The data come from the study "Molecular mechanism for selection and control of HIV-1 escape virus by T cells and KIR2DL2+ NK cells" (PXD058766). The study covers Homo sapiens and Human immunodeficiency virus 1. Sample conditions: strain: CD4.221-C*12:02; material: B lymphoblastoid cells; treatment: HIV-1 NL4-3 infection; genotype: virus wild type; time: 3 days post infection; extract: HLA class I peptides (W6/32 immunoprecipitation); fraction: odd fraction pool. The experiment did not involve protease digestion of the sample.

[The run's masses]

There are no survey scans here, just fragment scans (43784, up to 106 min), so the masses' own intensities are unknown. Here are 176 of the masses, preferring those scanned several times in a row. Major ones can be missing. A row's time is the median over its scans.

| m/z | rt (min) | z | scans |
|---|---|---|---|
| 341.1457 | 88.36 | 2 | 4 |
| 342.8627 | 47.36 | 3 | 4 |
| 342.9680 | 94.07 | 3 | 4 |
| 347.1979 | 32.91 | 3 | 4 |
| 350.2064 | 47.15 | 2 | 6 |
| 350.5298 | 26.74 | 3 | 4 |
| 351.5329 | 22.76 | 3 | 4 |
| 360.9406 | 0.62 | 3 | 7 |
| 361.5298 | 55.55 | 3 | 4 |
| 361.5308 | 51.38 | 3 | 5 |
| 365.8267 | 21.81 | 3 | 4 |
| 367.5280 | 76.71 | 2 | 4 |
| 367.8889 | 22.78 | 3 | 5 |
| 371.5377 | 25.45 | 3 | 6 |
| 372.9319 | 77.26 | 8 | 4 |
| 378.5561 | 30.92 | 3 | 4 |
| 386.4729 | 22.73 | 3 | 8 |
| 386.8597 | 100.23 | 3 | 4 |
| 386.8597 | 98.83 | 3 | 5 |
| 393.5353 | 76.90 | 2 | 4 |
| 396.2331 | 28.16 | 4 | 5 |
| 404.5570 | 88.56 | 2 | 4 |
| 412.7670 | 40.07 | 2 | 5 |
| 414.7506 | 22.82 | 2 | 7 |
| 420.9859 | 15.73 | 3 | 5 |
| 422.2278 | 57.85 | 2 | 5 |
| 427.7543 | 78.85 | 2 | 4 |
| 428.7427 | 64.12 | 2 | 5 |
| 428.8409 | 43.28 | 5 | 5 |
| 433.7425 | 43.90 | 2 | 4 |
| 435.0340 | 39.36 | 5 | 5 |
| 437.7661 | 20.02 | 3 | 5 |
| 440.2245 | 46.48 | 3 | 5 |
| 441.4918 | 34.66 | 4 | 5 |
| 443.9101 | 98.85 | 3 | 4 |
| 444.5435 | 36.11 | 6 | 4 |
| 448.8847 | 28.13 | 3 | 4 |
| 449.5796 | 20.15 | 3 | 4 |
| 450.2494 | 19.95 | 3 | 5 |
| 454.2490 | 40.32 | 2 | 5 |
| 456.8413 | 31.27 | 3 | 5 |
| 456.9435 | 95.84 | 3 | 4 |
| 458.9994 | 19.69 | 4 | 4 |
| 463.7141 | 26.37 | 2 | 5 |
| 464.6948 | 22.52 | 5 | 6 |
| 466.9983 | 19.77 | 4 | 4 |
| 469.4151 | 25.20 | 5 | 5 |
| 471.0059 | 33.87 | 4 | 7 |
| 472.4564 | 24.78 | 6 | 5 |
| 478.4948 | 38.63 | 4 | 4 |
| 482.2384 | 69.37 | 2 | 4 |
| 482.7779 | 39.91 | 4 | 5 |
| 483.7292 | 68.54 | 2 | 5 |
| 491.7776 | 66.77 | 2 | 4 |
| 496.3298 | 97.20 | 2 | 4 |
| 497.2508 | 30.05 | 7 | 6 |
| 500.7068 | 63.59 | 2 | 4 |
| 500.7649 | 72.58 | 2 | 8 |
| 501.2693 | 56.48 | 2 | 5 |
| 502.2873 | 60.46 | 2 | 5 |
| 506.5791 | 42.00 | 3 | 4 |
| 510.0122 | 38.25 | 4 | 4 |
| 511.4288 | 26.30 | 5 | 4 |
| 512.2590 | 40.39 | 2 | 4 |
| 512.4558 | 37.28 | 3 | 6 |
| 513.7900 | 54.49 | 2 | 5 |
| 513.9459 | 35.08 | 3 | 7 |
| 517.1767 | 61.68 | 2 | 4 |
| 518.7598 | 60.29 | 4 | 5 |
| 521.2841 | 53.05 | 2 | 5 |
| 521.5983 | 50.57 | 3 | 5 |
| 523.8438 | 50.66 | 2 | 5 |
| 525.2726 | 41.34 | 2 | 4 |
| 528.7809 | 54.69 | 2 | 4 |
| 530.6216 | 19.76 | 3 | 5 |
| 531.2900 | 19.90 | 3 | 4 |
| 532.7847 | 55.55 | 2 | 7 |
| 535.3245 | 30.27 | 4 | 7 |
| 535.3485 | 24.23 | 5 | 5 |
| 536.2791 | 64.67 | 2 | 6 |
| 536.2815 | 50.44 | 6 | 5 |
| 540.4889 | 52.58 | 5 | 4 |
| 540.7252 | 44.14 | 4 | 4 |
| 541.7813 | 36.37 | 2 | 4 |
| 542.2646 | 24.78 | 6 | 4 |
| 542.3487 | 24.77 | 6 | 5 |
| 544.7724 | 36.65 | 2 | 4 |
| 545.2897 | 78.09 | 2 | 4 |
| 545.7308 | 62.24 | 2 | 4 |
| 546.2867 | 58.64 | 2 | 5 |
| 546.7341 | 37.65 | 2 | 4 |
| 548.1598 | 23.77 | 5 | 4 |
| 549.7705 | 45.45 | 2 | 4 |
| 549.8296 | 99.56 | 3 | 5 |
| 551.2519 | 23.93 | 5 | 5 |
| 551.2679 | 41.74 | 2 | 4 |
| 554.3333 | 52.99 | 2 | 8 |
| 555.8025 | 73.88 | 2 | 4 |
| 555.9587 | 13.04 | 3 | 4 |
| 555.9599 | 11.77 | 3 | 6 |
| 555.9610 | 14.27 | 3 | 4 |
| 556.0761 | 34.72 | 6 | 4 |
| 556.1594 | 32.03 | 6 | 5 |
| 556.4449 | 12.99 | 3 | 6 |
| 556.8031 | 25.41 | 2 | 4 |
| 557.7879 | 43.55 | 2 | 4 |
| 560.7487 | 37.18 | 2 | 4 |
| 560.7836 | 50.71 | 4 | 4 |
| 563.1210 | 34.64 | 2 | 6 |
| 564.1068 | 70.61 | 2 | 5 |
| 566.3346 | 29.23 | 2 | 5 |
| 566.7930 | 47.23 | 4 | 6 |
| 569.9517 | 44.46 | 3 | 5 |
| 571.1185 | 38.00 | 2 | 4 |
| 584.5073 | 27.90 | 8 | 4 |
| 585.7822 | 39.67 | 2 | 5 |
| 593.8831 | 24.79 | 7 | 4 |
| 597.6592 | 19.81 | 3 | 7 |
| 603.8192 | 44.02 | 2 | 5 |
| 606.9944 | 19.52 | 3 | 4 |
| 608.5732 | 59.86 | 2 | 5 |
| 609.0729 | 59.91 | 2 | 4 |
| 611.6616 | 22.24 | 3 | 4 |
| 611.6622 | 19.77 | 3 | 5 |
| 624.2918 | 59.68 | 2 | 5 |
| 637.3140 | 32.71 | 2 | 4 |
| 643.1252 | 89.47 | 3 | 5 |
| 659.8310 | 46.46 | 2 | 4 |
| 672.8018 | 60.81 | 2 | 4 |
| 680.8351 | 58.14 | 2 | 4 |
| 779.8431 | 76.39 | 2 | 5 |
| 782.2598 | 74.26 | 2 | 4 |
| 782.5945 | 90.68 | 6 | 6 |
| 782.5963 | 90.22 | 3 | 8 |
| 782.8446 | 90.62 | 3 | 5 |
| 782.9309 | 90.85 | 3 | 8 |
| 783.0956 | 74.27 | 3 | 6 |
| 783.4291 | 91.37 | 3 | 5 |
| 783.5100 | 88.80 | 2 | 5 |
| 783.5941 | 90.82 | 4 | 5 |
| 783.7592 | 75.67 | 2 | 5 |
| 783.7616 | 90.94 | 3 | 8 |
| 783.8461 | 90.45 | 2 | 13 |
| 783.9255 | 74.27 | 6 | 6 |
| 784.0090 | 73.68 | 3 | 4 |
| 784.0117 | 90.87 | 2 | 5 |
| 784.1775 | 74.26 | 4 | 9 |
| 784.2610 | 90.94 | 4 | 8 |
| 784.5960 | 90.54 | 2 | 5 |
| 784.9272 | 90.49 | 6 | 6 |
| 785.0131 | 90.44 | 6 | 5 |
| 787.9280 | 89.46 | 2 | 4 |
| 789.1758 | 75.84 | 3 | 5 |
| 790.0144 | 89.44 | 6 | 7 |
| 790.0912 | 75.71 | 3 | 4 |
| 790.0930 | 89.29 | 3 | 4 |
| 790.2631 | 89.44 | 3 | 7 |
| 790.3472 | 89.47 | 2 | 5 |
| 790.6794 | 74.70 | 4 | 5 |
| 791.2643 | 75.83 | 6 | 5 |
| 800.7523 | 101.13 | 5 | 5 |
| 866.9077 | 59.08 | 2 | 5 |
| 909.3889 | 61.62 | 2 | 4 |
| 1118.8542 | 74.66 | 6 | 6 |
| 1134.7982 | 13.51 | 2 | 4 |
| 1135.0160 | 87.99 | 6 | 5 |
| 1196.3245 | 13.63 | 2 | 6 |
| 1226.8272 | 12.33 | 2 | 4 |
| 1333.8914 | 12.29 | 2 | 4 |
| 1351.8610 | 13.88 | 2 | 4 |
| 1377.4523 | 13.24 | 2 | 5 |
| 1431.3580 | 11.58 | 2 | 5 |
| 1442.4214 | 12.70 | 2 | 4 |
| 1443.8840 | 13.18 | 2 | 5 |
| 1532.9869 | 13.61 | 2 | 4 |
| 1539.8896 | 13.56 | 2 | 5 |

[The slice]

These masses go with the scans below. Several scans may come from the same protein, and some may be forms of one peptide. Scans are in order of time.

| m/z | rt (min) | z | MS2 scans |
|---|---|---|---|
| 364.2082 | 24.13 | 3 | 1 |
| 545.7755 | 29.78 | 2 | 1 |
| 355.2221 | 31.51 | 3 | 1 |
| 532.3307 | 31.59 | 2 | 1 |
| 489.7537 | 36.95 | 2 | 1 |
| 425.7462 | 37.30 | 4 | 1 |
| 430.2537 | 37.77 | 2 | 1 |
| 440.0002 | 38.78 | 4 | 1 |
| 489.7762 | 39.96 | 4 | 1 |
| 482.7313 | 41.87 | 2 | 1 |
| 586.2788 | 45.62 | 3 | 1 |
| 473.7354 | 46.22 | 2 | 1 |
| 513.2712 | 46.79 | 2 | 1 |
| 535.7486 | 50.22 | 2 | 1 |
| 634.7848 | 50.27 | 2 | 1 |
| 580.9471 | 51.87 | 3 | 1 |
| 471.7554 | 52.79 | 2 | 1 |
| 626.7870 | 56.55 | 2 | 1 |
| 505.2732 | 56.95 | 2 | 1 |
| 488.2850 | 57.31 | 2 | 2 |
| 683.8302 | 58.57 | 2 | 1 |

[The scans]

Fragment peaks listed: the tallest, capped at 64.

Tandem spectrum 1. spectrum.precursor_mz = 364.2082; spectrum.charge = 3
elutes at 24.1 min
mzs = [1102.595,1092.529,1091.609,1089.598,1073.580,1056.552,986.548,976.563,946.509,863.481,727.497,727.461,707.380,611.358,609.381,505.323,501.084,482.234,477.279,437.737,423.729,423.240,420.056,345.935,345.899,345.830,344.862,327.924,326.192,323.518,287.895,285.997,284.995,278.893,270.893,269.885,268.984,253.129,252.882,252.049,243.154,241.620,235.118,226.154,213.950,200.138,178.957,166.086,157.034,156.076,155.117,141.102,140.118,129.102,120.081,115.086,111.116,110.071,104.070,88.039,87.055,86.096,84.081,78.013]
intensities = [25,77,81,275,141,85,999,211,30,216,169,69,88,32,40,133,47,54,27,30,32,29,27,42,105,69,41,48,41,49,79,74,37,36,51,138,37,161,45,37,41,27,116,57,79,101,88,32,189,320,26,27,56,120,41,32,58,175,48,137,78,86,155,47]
Candidates, best first:
1. NLRPKTQPH - 0.99
Annotated peaks:
imm(K-NH3): 84.081
imm(L/I): 86.096
a1+: 87.055
imm(H): 110.071
y1+: 156.076
a2+: 200.138
y2-H2O+: 235.118
y4++: 241.620
y2+: 253.129
y8+++: 326.192
y7-H2O++: 423.240
y7-NH3++: 423.729
y4+: 482.234
b5+: 609.381
y6+: 707.380
y7+: 863.481
y8+: 976.563

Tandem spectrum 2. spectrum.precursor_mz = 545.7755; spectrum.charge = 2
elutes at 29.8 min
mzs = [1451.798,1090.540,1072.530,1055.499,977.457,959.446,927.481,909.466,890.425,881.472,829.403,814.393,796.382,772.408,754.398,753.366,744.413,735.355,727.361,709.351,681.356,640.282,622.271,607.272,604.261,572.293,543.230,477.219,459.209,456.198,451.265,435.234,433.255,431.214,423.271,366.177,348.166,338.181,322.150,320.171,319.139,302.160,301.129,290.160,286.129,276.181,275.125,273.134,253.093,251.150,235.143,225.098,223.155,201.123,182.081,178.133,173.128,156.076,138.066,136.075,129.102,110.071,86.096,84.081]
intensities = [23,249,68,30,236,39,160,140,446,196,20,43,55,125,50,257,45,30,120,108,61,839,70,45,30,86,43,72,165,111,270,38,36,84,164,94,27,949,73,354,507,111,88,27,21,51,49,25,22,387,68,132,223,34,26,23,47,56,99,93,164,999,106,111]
Candidates, best first:
1. LSHLPSHHY - 0.99
Annotated peaks:
imm(L/I): 86.096
imm(H): 110.071
imm(Y): 136.075
a2+: 173.128
y1+: 182.081
b2+: 201.123
HL-CO internal: 223.155
SH internal: 225.098
HL internal: 251.150
HH internal: 275.125
y2-H2O+: 301.129
y2+: 319.139
b3-H2O+: 320.171
PSH internal: 322.150
b3+: 338.181
a4+: 423.271
b4-H2O+: 433.255
SHLP internal: 435.234
b4+: 451.265
y3+: 456.198
PSHH internal: 459.209
y4+: 543.230
y5-H2O+: 622.271
y5+: 640.282
y6-H2O+: 735.355
a7+: 744.413
y6+: 753.366
b7-H2O+: 754.398
b7+: 772.408
a8+: 881.472
y7+: 890.425
b8+: 909.466
y8-H2O+: 959.446
y8+: 977.457
p+: 1090.540

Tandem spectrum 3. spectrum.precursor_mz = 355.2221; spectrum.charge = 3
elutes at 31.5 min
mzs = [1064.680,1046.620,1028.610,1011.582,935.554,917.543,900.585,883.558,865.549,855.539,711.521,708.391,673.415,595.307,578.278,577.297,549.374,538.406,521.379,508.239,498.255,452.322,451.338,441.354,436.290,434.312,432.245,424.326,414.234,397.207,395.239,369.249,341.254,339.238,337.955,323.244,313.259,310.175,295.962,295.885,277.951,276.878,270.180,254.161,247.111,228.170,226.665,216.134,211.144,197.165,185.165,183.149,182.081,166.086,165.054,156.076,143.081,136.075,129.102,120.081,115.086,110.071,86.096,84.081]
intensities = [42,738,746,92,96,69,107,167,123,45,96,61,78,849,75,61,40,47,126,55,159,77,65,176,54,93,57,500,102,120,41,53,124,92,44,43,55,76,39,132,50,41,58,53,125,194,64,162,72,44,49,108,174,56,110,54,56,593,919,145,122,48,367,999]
Candidates, best first:
1. KVKIPTSKY - 0.99
Annotated peaks:
imm(K-NH3): 84.081
imm(L/I): 86.096
imm(Y): 136.075
y1+: 182.081
b2-NH3+: 211.144
b4-NH3++: 226.665
b2+: 228.170
y2+: 310.175
b3-NH3+: 339.238
VKI internal: 341.254
y3+: 397.207
PTSK internal: 414.234
b4-H2O+: 451.338
b4-NH3+: 452.322
y4+: 498.255
b5-NH3+: 549.374
y5-H2O+: 577.297
y5-NH3+: 578.278
y5+: 595.307
y6+: 708.391
b8-NH3+: 865.549
y8-H2O+: 917.543
y8+: 935.554

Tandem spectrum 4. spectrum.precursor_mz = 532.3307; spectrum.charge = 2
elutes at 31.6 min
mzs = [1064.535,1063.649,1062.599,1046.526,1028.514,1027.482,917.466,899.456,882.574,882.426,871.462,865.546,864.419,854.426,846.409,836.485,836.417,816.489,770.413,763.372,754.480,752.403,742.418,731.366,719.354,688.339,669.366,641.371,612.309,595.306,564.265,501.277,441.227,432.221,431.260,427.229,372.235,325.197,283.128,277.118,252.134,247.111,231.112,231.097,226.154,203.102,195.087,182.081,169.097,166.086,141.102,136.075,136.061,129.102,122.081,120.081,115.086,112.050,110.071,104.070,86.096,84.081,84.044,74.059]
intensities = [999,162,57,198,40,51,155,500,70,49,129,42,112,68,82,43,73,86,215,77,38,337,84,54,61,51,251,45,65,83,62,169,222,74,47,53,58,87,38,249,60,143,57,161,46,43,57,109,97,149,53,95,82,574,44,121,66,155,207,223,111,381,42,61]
Candidates, best first:
1. KVKIPTSKY - 0.90
Annotated peaks:
imm(T): 74.059
imm(K-NH3): 84.081
imm(L/I): 86.096
imm(Y): 136.075
y1+: 182.081
y5+: 595.306
b7+: 754.480
y7+: 836.485
b8-NH3+: 865.546
b8+: 882.574
p+: 1063.649

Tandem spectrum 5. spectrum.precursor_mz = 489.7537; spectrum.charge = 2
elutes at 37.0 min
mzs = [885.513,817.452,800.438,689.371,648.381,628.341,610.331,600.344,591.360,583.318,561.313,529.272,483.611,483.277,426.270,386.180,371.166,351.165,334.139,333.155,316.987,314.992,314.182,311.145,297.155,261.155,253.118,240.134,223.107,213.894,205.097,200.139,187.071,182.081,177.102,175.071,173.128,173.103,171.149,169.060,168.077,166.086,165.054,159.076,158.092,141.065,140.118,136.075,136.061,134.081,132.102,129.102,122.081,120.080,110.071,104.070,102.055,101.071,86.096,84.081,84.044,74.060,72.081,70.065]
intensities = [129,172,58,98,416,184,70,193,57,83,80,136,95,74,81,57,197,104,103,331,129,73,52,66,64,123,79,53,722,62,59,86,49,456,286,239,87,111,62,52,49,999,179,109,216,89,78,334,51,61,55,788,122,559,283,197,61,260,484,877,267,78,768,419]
Candidates, best first:
1. NAKNTVQGF - 0.99
Annotated peaks:
imm(V): 72.081
imm(T): 74.060
imm(Q-NH3): 84.044
imm(K-NH3): 84.081
imm(Q): 101.071
imm(F): 120.080
a2+: 158.092
y1+: 166.086
b2-H2O+: 168.077
b2-NH3+: 169.060
y2-H2O+: 205.097
y2+: 223.107
b3-NH3+: 297.155
b3+: 314.182
y3-H2O+: 333.155
y3-NH3+: 334.139
y3+: 351.165
b5+: 529.272
a6+: 600.344
b6-H2O+: 610.331
b6+: 628.341

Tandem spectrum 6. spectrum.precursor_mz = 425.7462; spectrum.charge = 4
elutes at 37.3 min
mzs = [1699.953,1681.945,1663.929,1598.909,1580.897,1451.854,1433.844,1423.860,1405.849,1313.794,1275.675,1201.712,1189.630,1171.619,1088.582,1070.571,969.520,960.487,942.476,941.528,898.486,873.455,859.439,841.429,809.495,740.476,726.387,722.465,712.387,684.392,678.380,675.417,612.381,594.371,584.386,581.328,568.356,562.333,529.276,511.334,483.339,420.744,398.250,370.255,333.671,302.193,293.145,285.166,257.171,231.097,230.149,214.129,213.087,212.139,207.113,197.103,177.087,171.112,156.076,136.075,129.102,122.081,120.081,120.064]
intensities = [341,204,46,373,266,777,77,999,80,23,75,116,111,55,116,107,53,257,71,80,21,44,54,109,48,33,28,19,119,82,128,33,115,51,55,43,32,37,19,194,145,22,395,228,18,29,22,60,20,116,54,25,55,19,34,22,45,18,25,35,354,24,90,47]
Candidates, best first:
1. GRAIITKSFARIHET - 0.99
Annotated peaks:
y1+: 120.064
imm(F): 120.081
b2-NH3+: 197.103
TK-H2O internal: 212.139
b2+: 214.129
TK internal: 230.149
y2-H2O+: 231.097
a3+: 257.171
b3+: 285.166
a4+: 370.255
b4+: 398.250
a5+: 483.339
b5+: 511.334
a6+: 584.386
b6-H2O+: 594.371
b6+: 612.381
b7-H2O+: 722.465
y6+: 726.387
b7+: 740.476
b8-H2O+: 809.495
y7+: 873.455
y8-H2O+: 942.476
y8+: 960.487
y9-H2O+: 1070.571
y9+: 1088.582
y10-H2O+: 1171.619
y10+: 1189.630
b11+: 1201.712
a13+: 1423.860
b13-H2O+: 1433.844
b13+: 1451.854
b14+: 1580.897
p+: 1699.953

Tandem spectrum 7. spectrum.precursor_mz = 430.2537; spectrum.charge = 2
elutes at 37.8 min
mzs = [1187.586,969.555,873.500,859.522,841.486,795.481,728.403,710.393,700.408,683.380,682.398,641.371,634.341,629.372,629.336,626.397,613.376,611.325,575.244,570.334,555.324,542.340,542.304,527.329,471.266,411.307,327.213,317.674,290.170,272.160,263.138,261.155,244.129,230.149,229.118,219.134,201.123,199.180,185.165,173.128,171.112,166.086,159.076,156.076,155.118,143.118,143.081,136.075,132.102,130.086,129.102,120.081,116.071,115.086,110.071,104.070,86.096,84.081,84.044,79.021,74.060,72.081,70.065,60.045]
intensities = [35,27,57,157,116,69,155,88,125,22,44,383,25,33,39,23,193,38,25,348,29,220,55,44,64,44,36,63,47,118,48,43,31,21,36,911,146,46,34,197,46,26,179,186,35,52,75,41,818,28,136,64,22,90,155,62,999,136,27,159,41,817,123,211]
Candidates, best first:
1. VARSGVASL - 0.99
Annotated peaks:
imm(S): 60.045
imm(V): 72.081
imm(L/I): 86.096
y1+: 132.102
a2+: 143.118
AS internal: 159.076
b2+: 171.112
y2-H2O+: 201.123
y2+: 219.134
SGV internal: 244.129
y3-H2O+: 272.160
y3+: 290.170
b3+: 327.213
b5+: 471.266
a6+: 542.340
b6+: 570.334
a7+: 613.376
b7+: 641.371
a8+: 700.408
b8-H2O+: 710.393
b8+: 728.403

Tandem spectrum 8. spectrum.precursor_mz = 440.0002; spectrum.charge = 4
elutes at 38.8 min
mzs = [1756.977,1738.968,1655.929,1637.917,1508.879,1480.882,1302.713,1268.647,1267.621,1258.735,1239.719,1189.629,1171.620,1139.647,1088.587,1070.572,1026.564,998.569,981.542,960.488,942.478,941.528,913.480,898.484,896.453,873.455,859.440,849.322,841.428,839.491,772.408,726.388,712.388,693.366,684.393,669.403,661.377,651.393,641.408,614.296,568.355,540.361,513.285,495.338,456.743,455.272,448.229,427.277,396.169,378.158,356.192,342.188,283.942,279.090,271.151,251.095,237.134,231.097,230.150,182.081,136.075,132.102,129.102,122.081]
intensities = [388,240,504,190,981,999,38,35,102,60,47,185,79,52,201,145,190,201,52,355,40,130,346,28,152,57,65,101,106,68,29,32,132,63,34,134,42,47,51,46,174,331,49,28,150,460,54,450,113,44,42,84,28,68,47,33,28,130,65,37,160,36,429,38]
Relative to scan 6, the neutral mass is about 57.02 Da heavier. Shared peaks include that scan's y6+, y7+, y8+, y9+ and y10+. Moved by the same mass: that scan's b2+ to 271.151 (b3+ here), b3+ to 342.188 (b4+ here), b4+ to 455.272 (b5+ here), b5+ to 568.355 (b6+ here), b6+ to 669.403 (b7+ here).
Candidates, best first:
1. GGRAIITKSFARIHET - 0.99
Annotated peaks:
y2-H2O+: 231.097
b3+: 271.151
b4+: 342.188
a5+: 427.277
b5+: 455.272
a6+: 540.361
b6+: 568.355
a7+: 641.408
b7-H2O+: 651.393
b7+: 669.403
y6+: 726.388
y7+: 873.455
y8-H2O+: 942.478
y8+: 960.488
y9-H2O+: 1070.572
y9+: 1088.587
y10-H2O+: 1171.620
y10+: 1189.629
b12+: 1258.735
y11+: 1302.713
a14+: 1480.882
b14+: 1508.879
b15+: 1637.917
p+: 1756.977

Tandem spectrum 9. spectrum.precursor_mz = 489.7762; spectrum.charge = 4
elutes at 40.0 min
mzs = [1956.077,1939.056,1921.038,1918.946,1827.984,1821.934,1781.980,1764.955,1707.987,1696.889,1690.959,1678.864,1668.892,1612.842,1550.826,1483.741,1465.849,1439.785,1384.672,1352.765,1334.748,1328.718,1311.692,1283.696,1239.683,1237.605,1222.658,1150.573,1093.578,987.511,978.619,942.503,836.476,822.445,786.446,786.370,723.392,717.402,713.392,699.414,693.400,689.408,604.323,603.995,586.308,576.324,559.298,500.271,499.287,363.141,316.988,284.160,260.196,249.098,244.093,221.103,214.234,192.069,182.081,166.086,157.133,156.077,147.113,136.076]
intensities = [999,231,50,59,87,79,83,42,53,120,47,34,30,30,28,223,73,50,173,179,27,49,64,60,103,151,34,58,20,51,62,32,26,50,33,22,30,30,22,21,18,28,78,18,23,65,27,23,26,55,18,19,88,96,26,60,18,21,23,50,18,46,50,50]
Candidates, best first:
1. [Gln->pyro-Glu]-QHNKILYRQFKQELK - 0.99
Annotated peaks:
imm(Y): 136.076
y1+: 147.113
a2+: 221.103
b2+: 249.098
y2+: 260.196
b3+: 363.141
y4-H2O+: 499.287
y4-NH3+: 500.271
a5+: 576.324
b5-H2O+: 586.308
b14+++: 603.995
b5+: 604.323
a6+: 689.408
b6+: 717.402
y9-NH3+: 1222.658
y9+: 1239.683
a10+: 1283.696
b10+: 1311.692
y10-H2O+: 1334.748
y10+: 1352.765
b11+: 1439.785
y11+: 1465.849
b12-NH3+: 1550.826
a13+: 1668.892
b13-H2O+: 1678.864
y13-NH3+: 1690.959
b13+: 1696.889
y13+: 1707.987
p+: 1956.077

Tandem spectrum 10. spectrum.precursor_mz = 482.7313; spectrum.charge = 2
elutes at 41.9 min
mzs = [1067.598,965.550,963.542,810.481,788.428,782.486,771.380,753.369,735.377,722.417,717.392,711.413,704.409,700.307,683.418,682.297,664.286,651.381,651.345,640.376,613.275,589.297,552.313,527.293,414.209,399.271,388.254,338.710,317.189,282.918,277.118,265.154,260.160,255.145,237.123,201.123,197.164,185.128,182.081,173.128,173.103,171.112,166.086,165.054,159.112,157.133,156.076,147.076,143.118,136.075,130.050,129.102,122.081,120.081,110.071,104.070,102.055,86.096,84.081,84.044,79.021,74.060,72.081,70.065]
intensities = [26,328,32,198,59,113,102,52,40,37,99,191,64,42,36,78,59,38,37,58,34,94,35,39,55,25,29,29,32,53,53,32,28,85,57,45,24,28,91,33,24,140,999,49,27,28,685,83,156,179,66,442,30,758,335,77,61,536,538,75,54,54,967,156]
Candidates, best first:
1. LAHM[Oxidation]GSSVF - 0.95
Annotated peaks:
imm(V): 72.081
imm(L/I): 86.096
imm(H): 110.071
imm(F): 120.081
a2+: 157.133
y1+: 166.086
b2+: 185.128
y2+: 265.154
b6+: 613.275
b7-H2O+: 682.297
b7+: 700.307
b8-CH4SO+: 735.377
Probable co-eluting peptide: RAADLLAVH/2 at m/z 483.28, with y1+ 156.076, y2+ 255.145, b4+ 414.209, b5+ 527.293, b6+ 640.376, b7+ 711.413, b8+ 810.481

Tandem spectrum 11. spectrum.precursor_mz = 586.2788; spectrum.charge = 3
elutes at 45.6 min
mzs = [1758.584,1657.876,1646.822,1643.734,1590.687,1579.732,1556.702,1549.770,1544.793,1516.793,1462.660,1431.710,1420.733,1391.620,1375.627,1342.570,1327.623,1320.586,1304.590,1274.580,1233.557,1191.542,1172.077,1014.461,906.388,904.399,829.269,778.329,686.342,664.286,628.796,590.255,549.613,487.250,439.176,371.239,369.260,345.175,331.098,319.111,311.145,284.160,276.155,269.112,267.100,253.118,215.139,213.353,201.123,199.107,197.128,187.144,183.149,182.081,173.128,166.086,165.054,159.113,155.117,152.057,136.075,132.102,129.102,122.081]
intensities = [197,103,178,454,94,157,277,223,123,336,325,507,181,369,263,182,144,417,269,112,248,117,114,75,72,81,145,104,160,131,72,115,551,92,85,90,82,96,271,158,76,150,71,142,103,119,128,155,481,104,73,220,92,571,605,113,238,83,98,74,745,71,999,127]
Candidates, best first:
1. ISTLM[Oxidation]SDKQFHEAAY - 0.90
Annotated peaks:
imm(Y): 136.075
a2+: 173.128
y1+: 182.081
b2+: 201.123
y2+: 253.118
b3-H2O+: 284.160
y5+: 590.255
y11+: 1342.570
y13+: 1556.702
y14-CH4SO+: 1579.732
y14+: 1643.734

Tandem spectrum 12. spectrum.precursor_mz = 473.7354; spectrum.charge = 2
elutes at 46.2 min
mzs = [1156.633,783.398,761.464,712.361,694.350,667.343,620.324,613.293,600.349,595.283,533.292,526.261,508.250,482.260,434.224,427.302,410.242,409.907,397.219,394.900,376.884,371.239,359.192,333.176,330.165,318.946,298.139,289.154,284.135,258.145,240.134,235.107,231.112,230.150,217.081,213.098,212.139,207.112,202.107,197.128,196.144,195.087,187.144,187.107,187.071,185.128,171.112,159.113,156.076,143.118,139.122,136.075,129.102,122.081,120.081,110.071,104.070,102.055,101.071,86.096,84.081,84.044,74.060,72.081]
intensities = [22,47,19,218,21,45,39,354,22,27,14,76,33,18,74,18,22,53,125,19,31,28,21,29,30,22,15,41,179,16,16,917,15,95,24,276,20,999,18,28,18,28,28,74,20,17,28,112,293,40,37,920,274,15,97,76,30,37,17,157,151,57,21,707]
Candidates, best first:
1. YAVSELAGH - 0.99
Annotated peaks:
imm(V): 72.081
imm(E-H2O): 84.044
imm(L/I): 86.096
imm(E): 102.055
imm(H): 110.071
imm(Y): 136.075
AV-CO internal: 143.118
y1+: 156.076
VS-CO internal: 159.113
AV internal: 171.112
LA internal: 185.128
VS internal: 187.107
y2-H2O+: 195.087
a2+: 207.112
y2+: 213.098
SE internal: 217.081
b2+: 235.107
AVS-H2O internal: 240.134
AVS internal: 258.145
y3+: 284.135
SEL internal: 330.165
y4+: 397.219
y5-H2O+: 508.250
y5+: 526.261
y6-H2O+: 595.283
y6+: 613.293
y7-H2O+: 694.350
y7+: 712.361
y8+: 783.398

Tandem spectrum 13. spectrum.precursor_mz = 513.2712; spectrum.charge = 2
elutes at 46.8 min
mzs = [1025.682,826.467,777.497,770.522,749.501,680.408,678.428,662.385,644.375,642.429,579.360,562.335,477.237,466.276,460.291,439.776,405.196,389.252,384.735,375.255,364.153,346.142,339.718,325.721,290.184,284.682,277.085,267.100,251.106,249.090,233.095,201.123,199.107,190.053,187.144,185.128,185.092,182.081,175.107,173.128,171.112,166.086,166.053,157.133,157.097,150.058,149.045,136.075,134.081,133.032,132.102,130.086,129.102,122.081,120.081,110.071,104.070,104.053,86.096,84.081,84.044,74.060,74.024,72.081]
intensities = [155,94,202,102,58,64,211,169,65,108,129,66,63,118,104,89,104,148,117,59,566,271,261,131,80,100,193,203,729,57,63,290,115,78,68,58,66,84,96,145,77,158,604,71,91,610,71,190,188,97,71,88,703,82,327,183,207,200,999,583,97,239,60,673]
Candidates, best first:
1. TTKAFLPTM[Oxidation] - 0.99
Annotated peaks:
a1+: 74.060
imm(K-NH3): 84.081
imm(L/I): 86.096
imm(M): 104.053
imm(F): 120.081
y1+: 166.053
a2+: 175.107
b2-H2O+: 185.092
y2-H2O+: 249.090
y2+: 267.100
y3-H2O+: 346.142
y3+: 364.153
KAFL internal: 460.291
y4+: 477.237
b6-H2O+: 644.375
b6+: 662.385

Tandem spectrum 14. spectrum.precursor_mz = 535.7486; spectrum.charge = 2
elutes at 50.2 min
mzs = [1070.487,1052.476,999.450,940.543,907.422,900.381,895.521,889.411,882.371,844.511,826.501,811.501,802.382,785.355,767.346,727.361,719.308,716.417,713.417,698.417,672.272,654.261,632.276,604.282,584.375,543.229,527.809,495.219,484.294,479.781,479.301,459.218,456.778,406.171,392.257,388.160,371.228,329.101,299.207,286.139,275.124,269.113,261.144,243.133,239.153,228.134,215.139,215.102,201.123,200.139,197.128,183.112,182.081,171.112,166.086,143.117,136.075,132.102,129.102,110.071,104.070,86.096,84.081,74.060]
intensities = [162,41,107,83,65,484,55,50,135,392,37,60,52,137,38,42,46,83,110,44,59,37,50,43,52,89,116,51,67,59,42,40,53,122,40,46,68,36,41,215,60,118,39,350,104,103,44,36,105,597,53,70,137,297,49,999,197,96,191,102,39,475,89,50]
Candidates, best first:
1. AVDLEHHSY - 0.99
Annotated peaks:
imm(L/I): 86.096
imm(H): 110.071
imm(Y): 136.075
a2+: 143.117
b2+: 171.112
y1+: 182.081
VD internal: 215.102
LE-CO internal: 215.139
LE internal: 243.133
y2+: 269.113
HH internal: 275.124
b3+: 286.139
y3-H2O+: 388.160
y3+: 406.171
DLEH internal: 495.219
y4+: 543.229
y5-H2O+: 654.261
y5+: 672.272
y6-H2O+: 767.346
y6+: 785.355
b7+: 802.382
y7-H2O+: 882.371
b8+: 889.411
y7+: 900.381
y8+: 999.450
p+: 1070.487
Probable co-eluting peptide: NIKDKVLEL/2 at m/z 536.32, with y1+ 132.102, b2+ 228.134, y2+ 261.144, b6+ 698.417, y6+ 716.417, b7+ 811.501, y7+ 844.511, b8+ 940.543

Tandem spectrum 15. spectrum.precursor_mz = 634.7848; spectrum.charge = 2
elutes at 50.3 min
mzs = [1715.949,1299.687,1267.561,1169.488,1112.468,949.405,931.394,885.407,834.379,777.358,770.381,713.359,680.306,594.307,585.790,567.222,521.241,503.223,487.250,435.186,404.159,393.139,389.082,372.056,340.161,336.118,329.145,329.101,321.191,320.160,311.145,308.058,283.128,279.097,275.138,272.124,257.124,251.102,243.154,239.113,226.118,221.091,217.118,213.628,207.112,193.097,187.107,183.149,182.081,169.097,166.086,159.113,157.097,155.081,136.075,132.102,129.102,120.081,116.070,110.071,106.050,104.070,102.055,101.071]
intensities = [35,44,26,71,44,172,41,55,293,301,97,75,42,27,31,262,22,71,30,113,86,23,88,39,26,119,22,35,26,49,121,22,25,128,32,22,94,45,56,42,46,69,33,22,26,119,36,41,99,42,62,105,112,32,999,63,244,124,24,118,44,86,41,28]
Candidates, best first:
1. VGYDGPIYM[Oxidation]TH - 0.99
Annotated peaks:
imm(H): 110.071
a2+: 129.102
imm(Y): 136.075
GP internal: 155.081
b2+: 157.097
GY-CO internal: 193.097
GY internal: 221.091
y2-H2O+: 239.113
YD-CO internal: 251.102
y2+: 257.124
YD internal: 279.097
b3+: 320.160
GYD internal: 336.118
y3-CH4SO+: 340.161
GYDG internal: 393.139
y3+: 404.159
b4+: 435.186
y4-CH4SO+: 503.223
PIYM[Oxidation] internal: 521.241
y4+: 567.222
y5+: 680.306
y6-CH4SO+: 713.359
y7-CH4SO+: 770.381
y6+: 777.358
y7+: 834.379
y8-CH4SO+: 885.407
y8-H2O+: 931.394
y8+: 949.405
y9+: 1112.468
y10+: 1169.488

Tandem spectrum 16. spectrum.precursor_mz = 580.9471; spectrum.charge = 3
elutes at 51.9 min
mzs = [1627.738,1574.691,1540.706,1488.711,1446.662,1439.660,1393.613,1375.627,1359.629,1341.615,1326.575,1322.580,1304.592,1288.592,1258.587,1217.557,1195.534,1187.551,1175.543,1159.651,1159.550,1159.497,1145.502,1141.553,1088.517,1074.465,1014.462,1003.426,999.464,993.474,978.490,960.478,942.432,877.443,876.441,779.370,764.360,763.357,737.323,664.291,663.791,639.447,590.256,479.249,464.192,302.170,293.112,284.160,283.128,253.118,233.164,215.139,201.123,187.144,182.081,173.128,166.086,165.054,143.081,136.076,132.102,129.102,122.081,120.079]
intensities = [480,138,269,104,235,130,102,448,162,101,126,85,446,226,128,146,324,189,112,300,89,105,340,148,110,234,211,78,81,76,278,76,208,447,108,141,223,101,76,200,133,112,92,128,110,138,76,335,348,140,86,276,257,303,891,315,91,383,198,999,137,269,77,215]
Against scan 11, this peptide measures about 16.00 Da lighter. Shared peaks include that scan's b2+, y1+, y2+ and y5+. Moved by the same mass: scan 11's y11+ to 1326.575, y13+ to 1540.706, y14+ to 1627.738.
Candidates, best first:
1. ISTLMSDKQFHEAAY - 0.99
Annotated peaks:
imm(F): 120.079
imm(Y): 136.076
a2+: 173.128
y1+: 182.081
b2+: 201.123
y2+: 253.118
b3-H2O+: 284.160
b3+: 302.170
y5+: 590.256
y11++: 663.791
y11++ isotope: 664.291
y6+: 737.323
b8+: 876.441
y8+: 993.474
y10+: 1195.534
y11+: 1326.575
y12+: 1439.660
b13+: 1488.711
y13+: 1540.706
y14+: 1627.738

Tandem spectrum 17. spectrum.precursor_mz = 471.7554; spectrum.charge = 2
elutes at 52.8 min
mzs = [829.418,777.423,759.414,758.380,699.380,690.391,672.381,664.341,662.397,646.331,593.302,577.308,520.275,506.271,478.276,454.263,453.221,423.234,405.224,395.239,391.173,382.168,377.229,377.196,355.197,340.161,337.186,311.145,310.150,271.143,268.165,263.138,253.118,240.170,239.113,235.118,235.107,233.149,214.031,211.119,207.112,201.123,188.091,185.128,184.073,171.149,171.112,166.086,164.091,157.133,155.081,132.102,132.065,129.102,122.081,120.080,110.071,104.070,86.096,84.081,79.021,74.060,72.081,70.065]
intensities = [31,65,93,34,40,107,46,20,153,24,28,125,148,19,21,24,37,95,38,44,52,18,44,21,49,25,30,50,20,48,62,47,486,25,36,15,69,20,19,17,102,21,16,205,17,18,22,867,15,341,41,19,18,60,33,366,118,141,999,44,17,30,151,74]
Candidates, best first:
1. LATHPGISF - 0.99
Annotated peaks:
imm(P): 70.065
imm(T): 74.060
imm(L/I): 86.096
imm(H): 110.071
imm(F): 120.080
PG internal: 155.081
a2+: 157.133
y1+: 166.086
GI internal: 171.112
b2+: 185.128
IS internal: 201.123
TH-CO internal: 211.119
y2-H2O+: 235.107
HP internal: 235.118
TH internal: 239.113
y2+: 253.118
b3-H2O+: 268.165
ATH internal: 310.150
PGIS internal: 355.197
a4+: 395.239
b4-H2O+: 405.224
b4+: 423.234
y5+: 520.275
b6+: 577.308
a7+: 662.397
b7-H2O+: 672.381
b7+: 690.391
y7+: 758.380
b8-H2O+: 759.414
b8+: 777.423
y8+: 829.418

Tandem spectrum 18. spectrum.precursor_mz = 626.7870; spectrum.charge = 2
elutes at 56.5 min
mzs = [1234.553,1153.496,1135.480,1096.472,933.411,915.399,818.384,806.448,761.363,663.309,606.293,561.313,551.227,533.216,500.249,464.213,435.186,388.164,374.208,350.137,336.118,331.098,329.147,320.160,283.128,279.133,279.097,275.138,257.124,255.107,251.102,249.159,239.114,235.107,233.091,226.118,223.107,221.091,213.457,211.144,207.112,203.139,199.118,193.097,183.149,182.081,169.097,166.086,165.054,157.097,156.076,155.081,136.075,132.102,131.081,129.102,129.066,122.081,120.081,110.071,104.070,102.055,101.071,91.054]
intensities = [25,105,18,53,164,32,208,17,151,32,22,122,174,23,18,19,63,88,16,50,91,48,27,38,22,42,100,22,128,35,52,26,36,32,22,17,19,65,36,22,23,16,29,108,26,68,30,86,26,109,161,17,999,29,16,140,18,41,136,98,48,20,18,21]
Relative to scan 15, the neutral mass is about 16.00 Da lighter. The peaks in common include scan 15's b2+, b3+, b4+ and y2+. Moved by the same mass: that scan's y3+ to 388.164, y4+ to 551.227, y6+ to 761.363, y7+ to 818.384, y8+ to 933.411.
Candidates, best first:
1. VGYDGPIYMTH - 0.99
Annotated peaks:
imm(H): 110.071
a2+: 129.102
imm(Y): 136.075
GP internal: 155.081
y1+: 156.076
b2+: 157.097
PI-CO internal: 183.149
GY-CO internal: 193.097
PI internal: 211.144
GY internal: 221.091
y2-H2O+: 239.114
YD-CO internal: 251.102
y2+: 257.124
YD internal: 279.097
b3+: 320.160
GYD internal: 336.118
PIY internal: 374.208
y3+: 388.164
b4+: 435.186
y4-H2O+: 533.216
y4+: 551.227
PIYMT internal: 606.293
y6+: 761.363
y7+: 818.384
y8-H2O+: 915.399
y8+: 933.411
y9+: 1096.472
y10-H2O+: 1135.480
y10+: 1153.496

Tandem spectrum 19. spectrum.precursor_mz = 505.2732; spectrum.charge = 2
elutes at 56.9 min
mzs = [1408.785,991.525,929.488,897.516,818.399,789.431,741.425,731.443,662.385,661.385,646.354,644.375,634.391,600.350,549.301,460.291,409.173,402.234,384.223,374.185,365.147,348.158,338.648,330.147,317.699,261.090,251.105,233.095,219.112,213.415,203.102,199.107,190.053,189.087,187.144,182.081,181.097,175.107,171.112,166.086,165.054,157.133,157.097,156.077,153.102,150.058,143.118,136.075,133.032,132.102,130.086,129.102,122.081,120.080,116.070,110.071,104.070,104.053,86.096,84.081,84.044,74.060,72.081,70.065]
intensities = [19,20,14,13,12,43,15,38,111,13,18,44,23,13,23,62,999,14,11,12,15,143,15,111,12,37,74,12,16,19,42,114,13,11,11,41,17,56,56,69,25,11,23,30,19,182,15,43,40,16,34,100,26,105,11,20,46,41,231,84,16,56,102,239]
Relative to scan 13, this peptide measures about 16.00 Da lighter. Shared peaks include scan 13's b6+. Moved by the same mass: scan 13's y1+ to 150.058, y2+ to 251.105, y3+ to 348.158.
Candidates, best first:
1. TTKAFLPTM - 0.99
Annotated peaks:
imm(P): 70.065
a1+: 74.060
imm(K-NH3): 84.081
imm(L/I): 86.096
imm(M): 104.053
imm(F): 120.080
y1+: 150.058
a2+: 175.107
b2+: 203.102
y2-H2O+: 233.095
y2+: 251.105
y3-H2O+: 330.147
y3+: 348.158
b4-H2O+: 384.223
b4+: 402.234
KAFL internal: 460.291
b5+: 549.301
a6+: 634.391
b6-H2O+: 644.375
b6+: 662.385
b7-H2O+: 741.425
y7-H2O+: 789.431

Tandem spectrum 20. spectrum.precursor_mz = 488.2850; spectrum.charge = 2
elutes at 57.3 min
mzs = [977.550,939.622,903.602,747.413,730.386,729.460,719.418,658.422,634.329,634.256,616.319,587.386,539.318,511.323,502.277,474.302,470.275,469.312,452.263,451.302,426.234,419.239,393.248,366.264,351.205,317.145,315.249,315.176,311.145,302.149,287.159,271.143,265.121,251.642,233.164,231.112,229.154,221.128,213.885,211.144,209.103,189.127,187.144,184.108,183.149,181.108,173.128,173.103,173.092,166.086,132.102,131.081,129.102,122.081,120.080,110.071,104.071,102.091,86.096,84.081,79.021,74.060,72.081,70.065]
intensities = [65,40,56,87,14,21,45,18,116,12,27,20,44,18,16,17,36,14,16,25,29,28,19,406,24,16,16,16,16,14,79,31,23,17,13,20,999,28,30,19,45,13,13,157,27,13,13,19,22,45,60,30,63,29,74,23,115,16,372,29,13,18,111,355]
Candidates, best first:
1. HAPLTNIPL - 0.99
Annotated peaks:
imm(P): 70.065
imm(T): 74.060
imm(L/I): 86.096
imm(H): 110.071
y1+: 132.102
a2+: 181.108
b2+: 209.103
y2-H2O+: 211.144
y2+: 229.154
b5-H2O++: 251.642
b4+: 419.239
PLTN internal: 426.234
b5-H2O+: 502.277
y5-H2O+: 539.318
b6-H2O+: 616.319
b6+: 634.329
a7+: 719.418
b7-NH3+: 730.386
b7+: 747.413

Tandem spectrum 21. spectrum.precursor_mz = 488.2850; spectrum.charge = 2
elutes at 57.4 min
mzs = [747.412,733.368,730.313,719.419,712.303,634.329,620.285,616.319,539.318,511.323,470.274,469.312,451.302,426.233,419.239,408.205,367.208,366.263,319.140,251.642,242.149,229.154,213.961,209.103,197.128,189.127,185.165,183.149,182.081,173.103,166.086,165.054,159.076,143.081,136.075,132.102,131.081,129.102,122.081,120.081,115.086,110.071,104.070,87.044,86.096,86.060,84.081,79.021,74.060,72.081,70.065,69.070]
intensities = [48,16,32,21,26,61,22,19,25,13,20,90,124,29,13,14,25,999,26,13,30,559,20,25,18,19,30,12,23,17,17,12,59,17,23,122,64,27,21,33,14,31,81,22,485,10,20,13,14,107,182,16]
The same precursor as scan 20 and at about the same time. Shared peaks include scan 20's b2+, b4+, b6+, b7+, y1+ and y2+.
Candidates, best first:
1. HAPLTNIPL - 0.98
Annotated peaks:
imm(P): 70.065
imm(T): 74.060
imm(L/I): 86.096
imm(H): 110.071
y1+: 132.102
b2+: 209.103
y2+: 229.154
b5-H2O++: 251.642
b4+: 419.239
PLTN internal: 426.233
y5-H2O+: 539.318
b6-H2O+: 616.319
b6+: 634.329
a7+: 719.419
b7+: 747.412

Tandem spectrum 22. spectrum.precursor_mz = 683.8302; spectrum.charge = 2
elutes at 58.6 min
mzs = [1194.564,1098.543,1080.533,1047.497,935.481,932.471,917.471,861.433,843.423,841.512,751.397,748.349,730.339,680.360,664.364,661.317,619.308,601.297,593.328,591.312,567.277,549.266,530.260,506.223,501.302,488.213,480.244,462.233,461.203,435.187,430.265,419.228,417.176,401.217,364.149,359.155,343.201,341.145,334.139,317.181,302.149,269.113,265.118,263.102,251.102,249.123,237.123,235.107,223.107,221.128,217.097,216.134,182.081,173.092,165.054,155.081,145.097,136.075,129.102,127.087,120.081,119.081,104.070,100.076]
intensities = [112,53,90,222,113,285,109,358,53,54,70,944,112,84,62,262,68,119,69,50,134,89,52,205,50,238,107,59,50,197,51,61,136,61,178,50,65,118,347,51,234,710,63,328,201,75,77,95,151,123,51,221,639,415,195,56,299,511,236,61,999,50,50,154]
Candidates, best first:
1. ATFDAISKTYSY - 0.99
Annotated peaks:
imm(F): 120.081
imm(Y): 136.075
a2+: 145.097
b2-H2O+: 155.081
b2+: 173.092
y1+: 182.081
SK internal: 216.134
TF-CO internal: 221.128
FD-CO internal: 235.107
TY-CO internal: 237.123
TF internal: 249.123
y2-H2O+: 251.102
FD internal: 263.102
TY internal: 265.118
y2+: 269.113
b3-H2O+: 302.149
SKT internal: 317.181
FDA internal: 334.139
TFD internal: 364.149
b4-H2O+: 417.176
ISKT internal: 430.265
b4+: 435.187
SKTY internal: 480.244
b5-H2O+: 488.213
b5+: 506.223
a6+: 591.312
b6-H2O+: 601.297
b6+: 619.308
y5+: 661.317
y6-H2O+: 730.339
y6+: 748.349
y7-H2O+: 843.423
y7+: 861.433
b9-H2O+: 917.471
y8+: 932.471
b9+: 935.481
y9+: 1047.497
b10-H2O+: 1080.533
b10+: 1098.543
y10+: 1194.564

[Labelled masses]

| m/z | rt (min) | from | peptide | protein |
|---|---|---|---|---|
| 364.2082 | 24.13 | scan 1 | NLRPKTQPH | GTF3C1 |
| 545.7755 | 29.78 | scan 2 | LSHLPSHHY | CDC27 |
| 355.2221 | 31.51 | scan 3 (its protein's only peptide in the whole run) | KVKIPTSKY | HEATR5A (rests on one peptide) |
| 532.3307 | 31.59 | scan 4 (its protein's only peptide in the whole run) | KVKIPTSKY | HEATR5A (rests on one peptide) |
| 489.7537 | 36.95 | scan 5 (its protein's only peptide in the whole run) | NAKNTVQGF | HSPA4 (rests on one peptide) |
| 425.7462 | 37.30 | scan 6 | GRAIITKSFARIHET | ACO2 |
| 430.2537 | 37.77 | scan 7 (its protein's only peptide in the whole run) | VARSGVASL | MIIP (rests on one peptide) |
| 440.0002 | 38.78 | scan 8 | GGRAIITKSFARIHET | ACO2 |
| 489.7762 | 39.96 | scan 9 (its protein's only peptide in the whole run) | [Gln->pyro-Glu]-QHNKILYRQFKQELK | B4GAT1 (rests on one peptide) |
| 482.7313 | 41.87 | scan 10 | LAHM[Oxidation]GSSVF | NPC1 |
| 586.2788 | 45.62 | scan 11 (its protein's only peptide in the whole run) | ISTLM[Oxidation]SDKQFHEAAY | SLC4A2 (rests on one peptide) |
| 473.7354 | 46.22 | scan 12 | YAVSELAGH | RPL4 |
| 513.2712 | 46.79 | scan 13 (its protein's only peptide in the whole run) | TTKAFLPTM[Oxidation] | RDH10 (rests on one peptide) |
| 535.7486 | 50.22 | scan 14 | AVDLEHHSY | EXOSC10 |
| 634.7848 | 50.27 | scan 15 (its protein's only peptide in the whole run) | VGYDGPIYM[Oxidation]TH | INTS11 (rests on one peptide) |
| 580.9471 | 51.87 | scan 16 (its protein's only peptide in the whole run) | ISTLMSDKQFHEAAY | SLC4A2 (rests on one peptide) |
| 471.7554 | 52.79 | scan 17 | LATHPGISF | GTF3C1 |
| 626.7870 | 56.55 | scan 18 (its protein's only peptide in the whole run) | VGYDGPIYMTH | INTS11 (rests on one peptide) |
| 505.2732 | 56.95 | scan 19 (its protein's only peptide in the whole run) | TTKAFLPTM | RDH10 (rests on one peptide) |
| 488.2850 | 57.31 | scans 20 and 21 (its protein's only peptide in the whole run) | HAPLTNIPL | DROSHA (rests on one peptide) |
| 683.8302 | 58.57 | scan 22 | ATFDAISKTYSY | RPS2 |

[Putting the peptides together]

- Scans 1 and 17: 2 peptides of General transcription factor 3C polypeptide 1 (GTF3C1, Q12789). These scans cover residues 51-59 and 503-511 of its 2109 residues.
- Scans 6 and 8: 2 peptides of Aconitate hydratase, mitochondrial (ACO2, Q99798). These scans cover residues 682-697 of its 780 residues.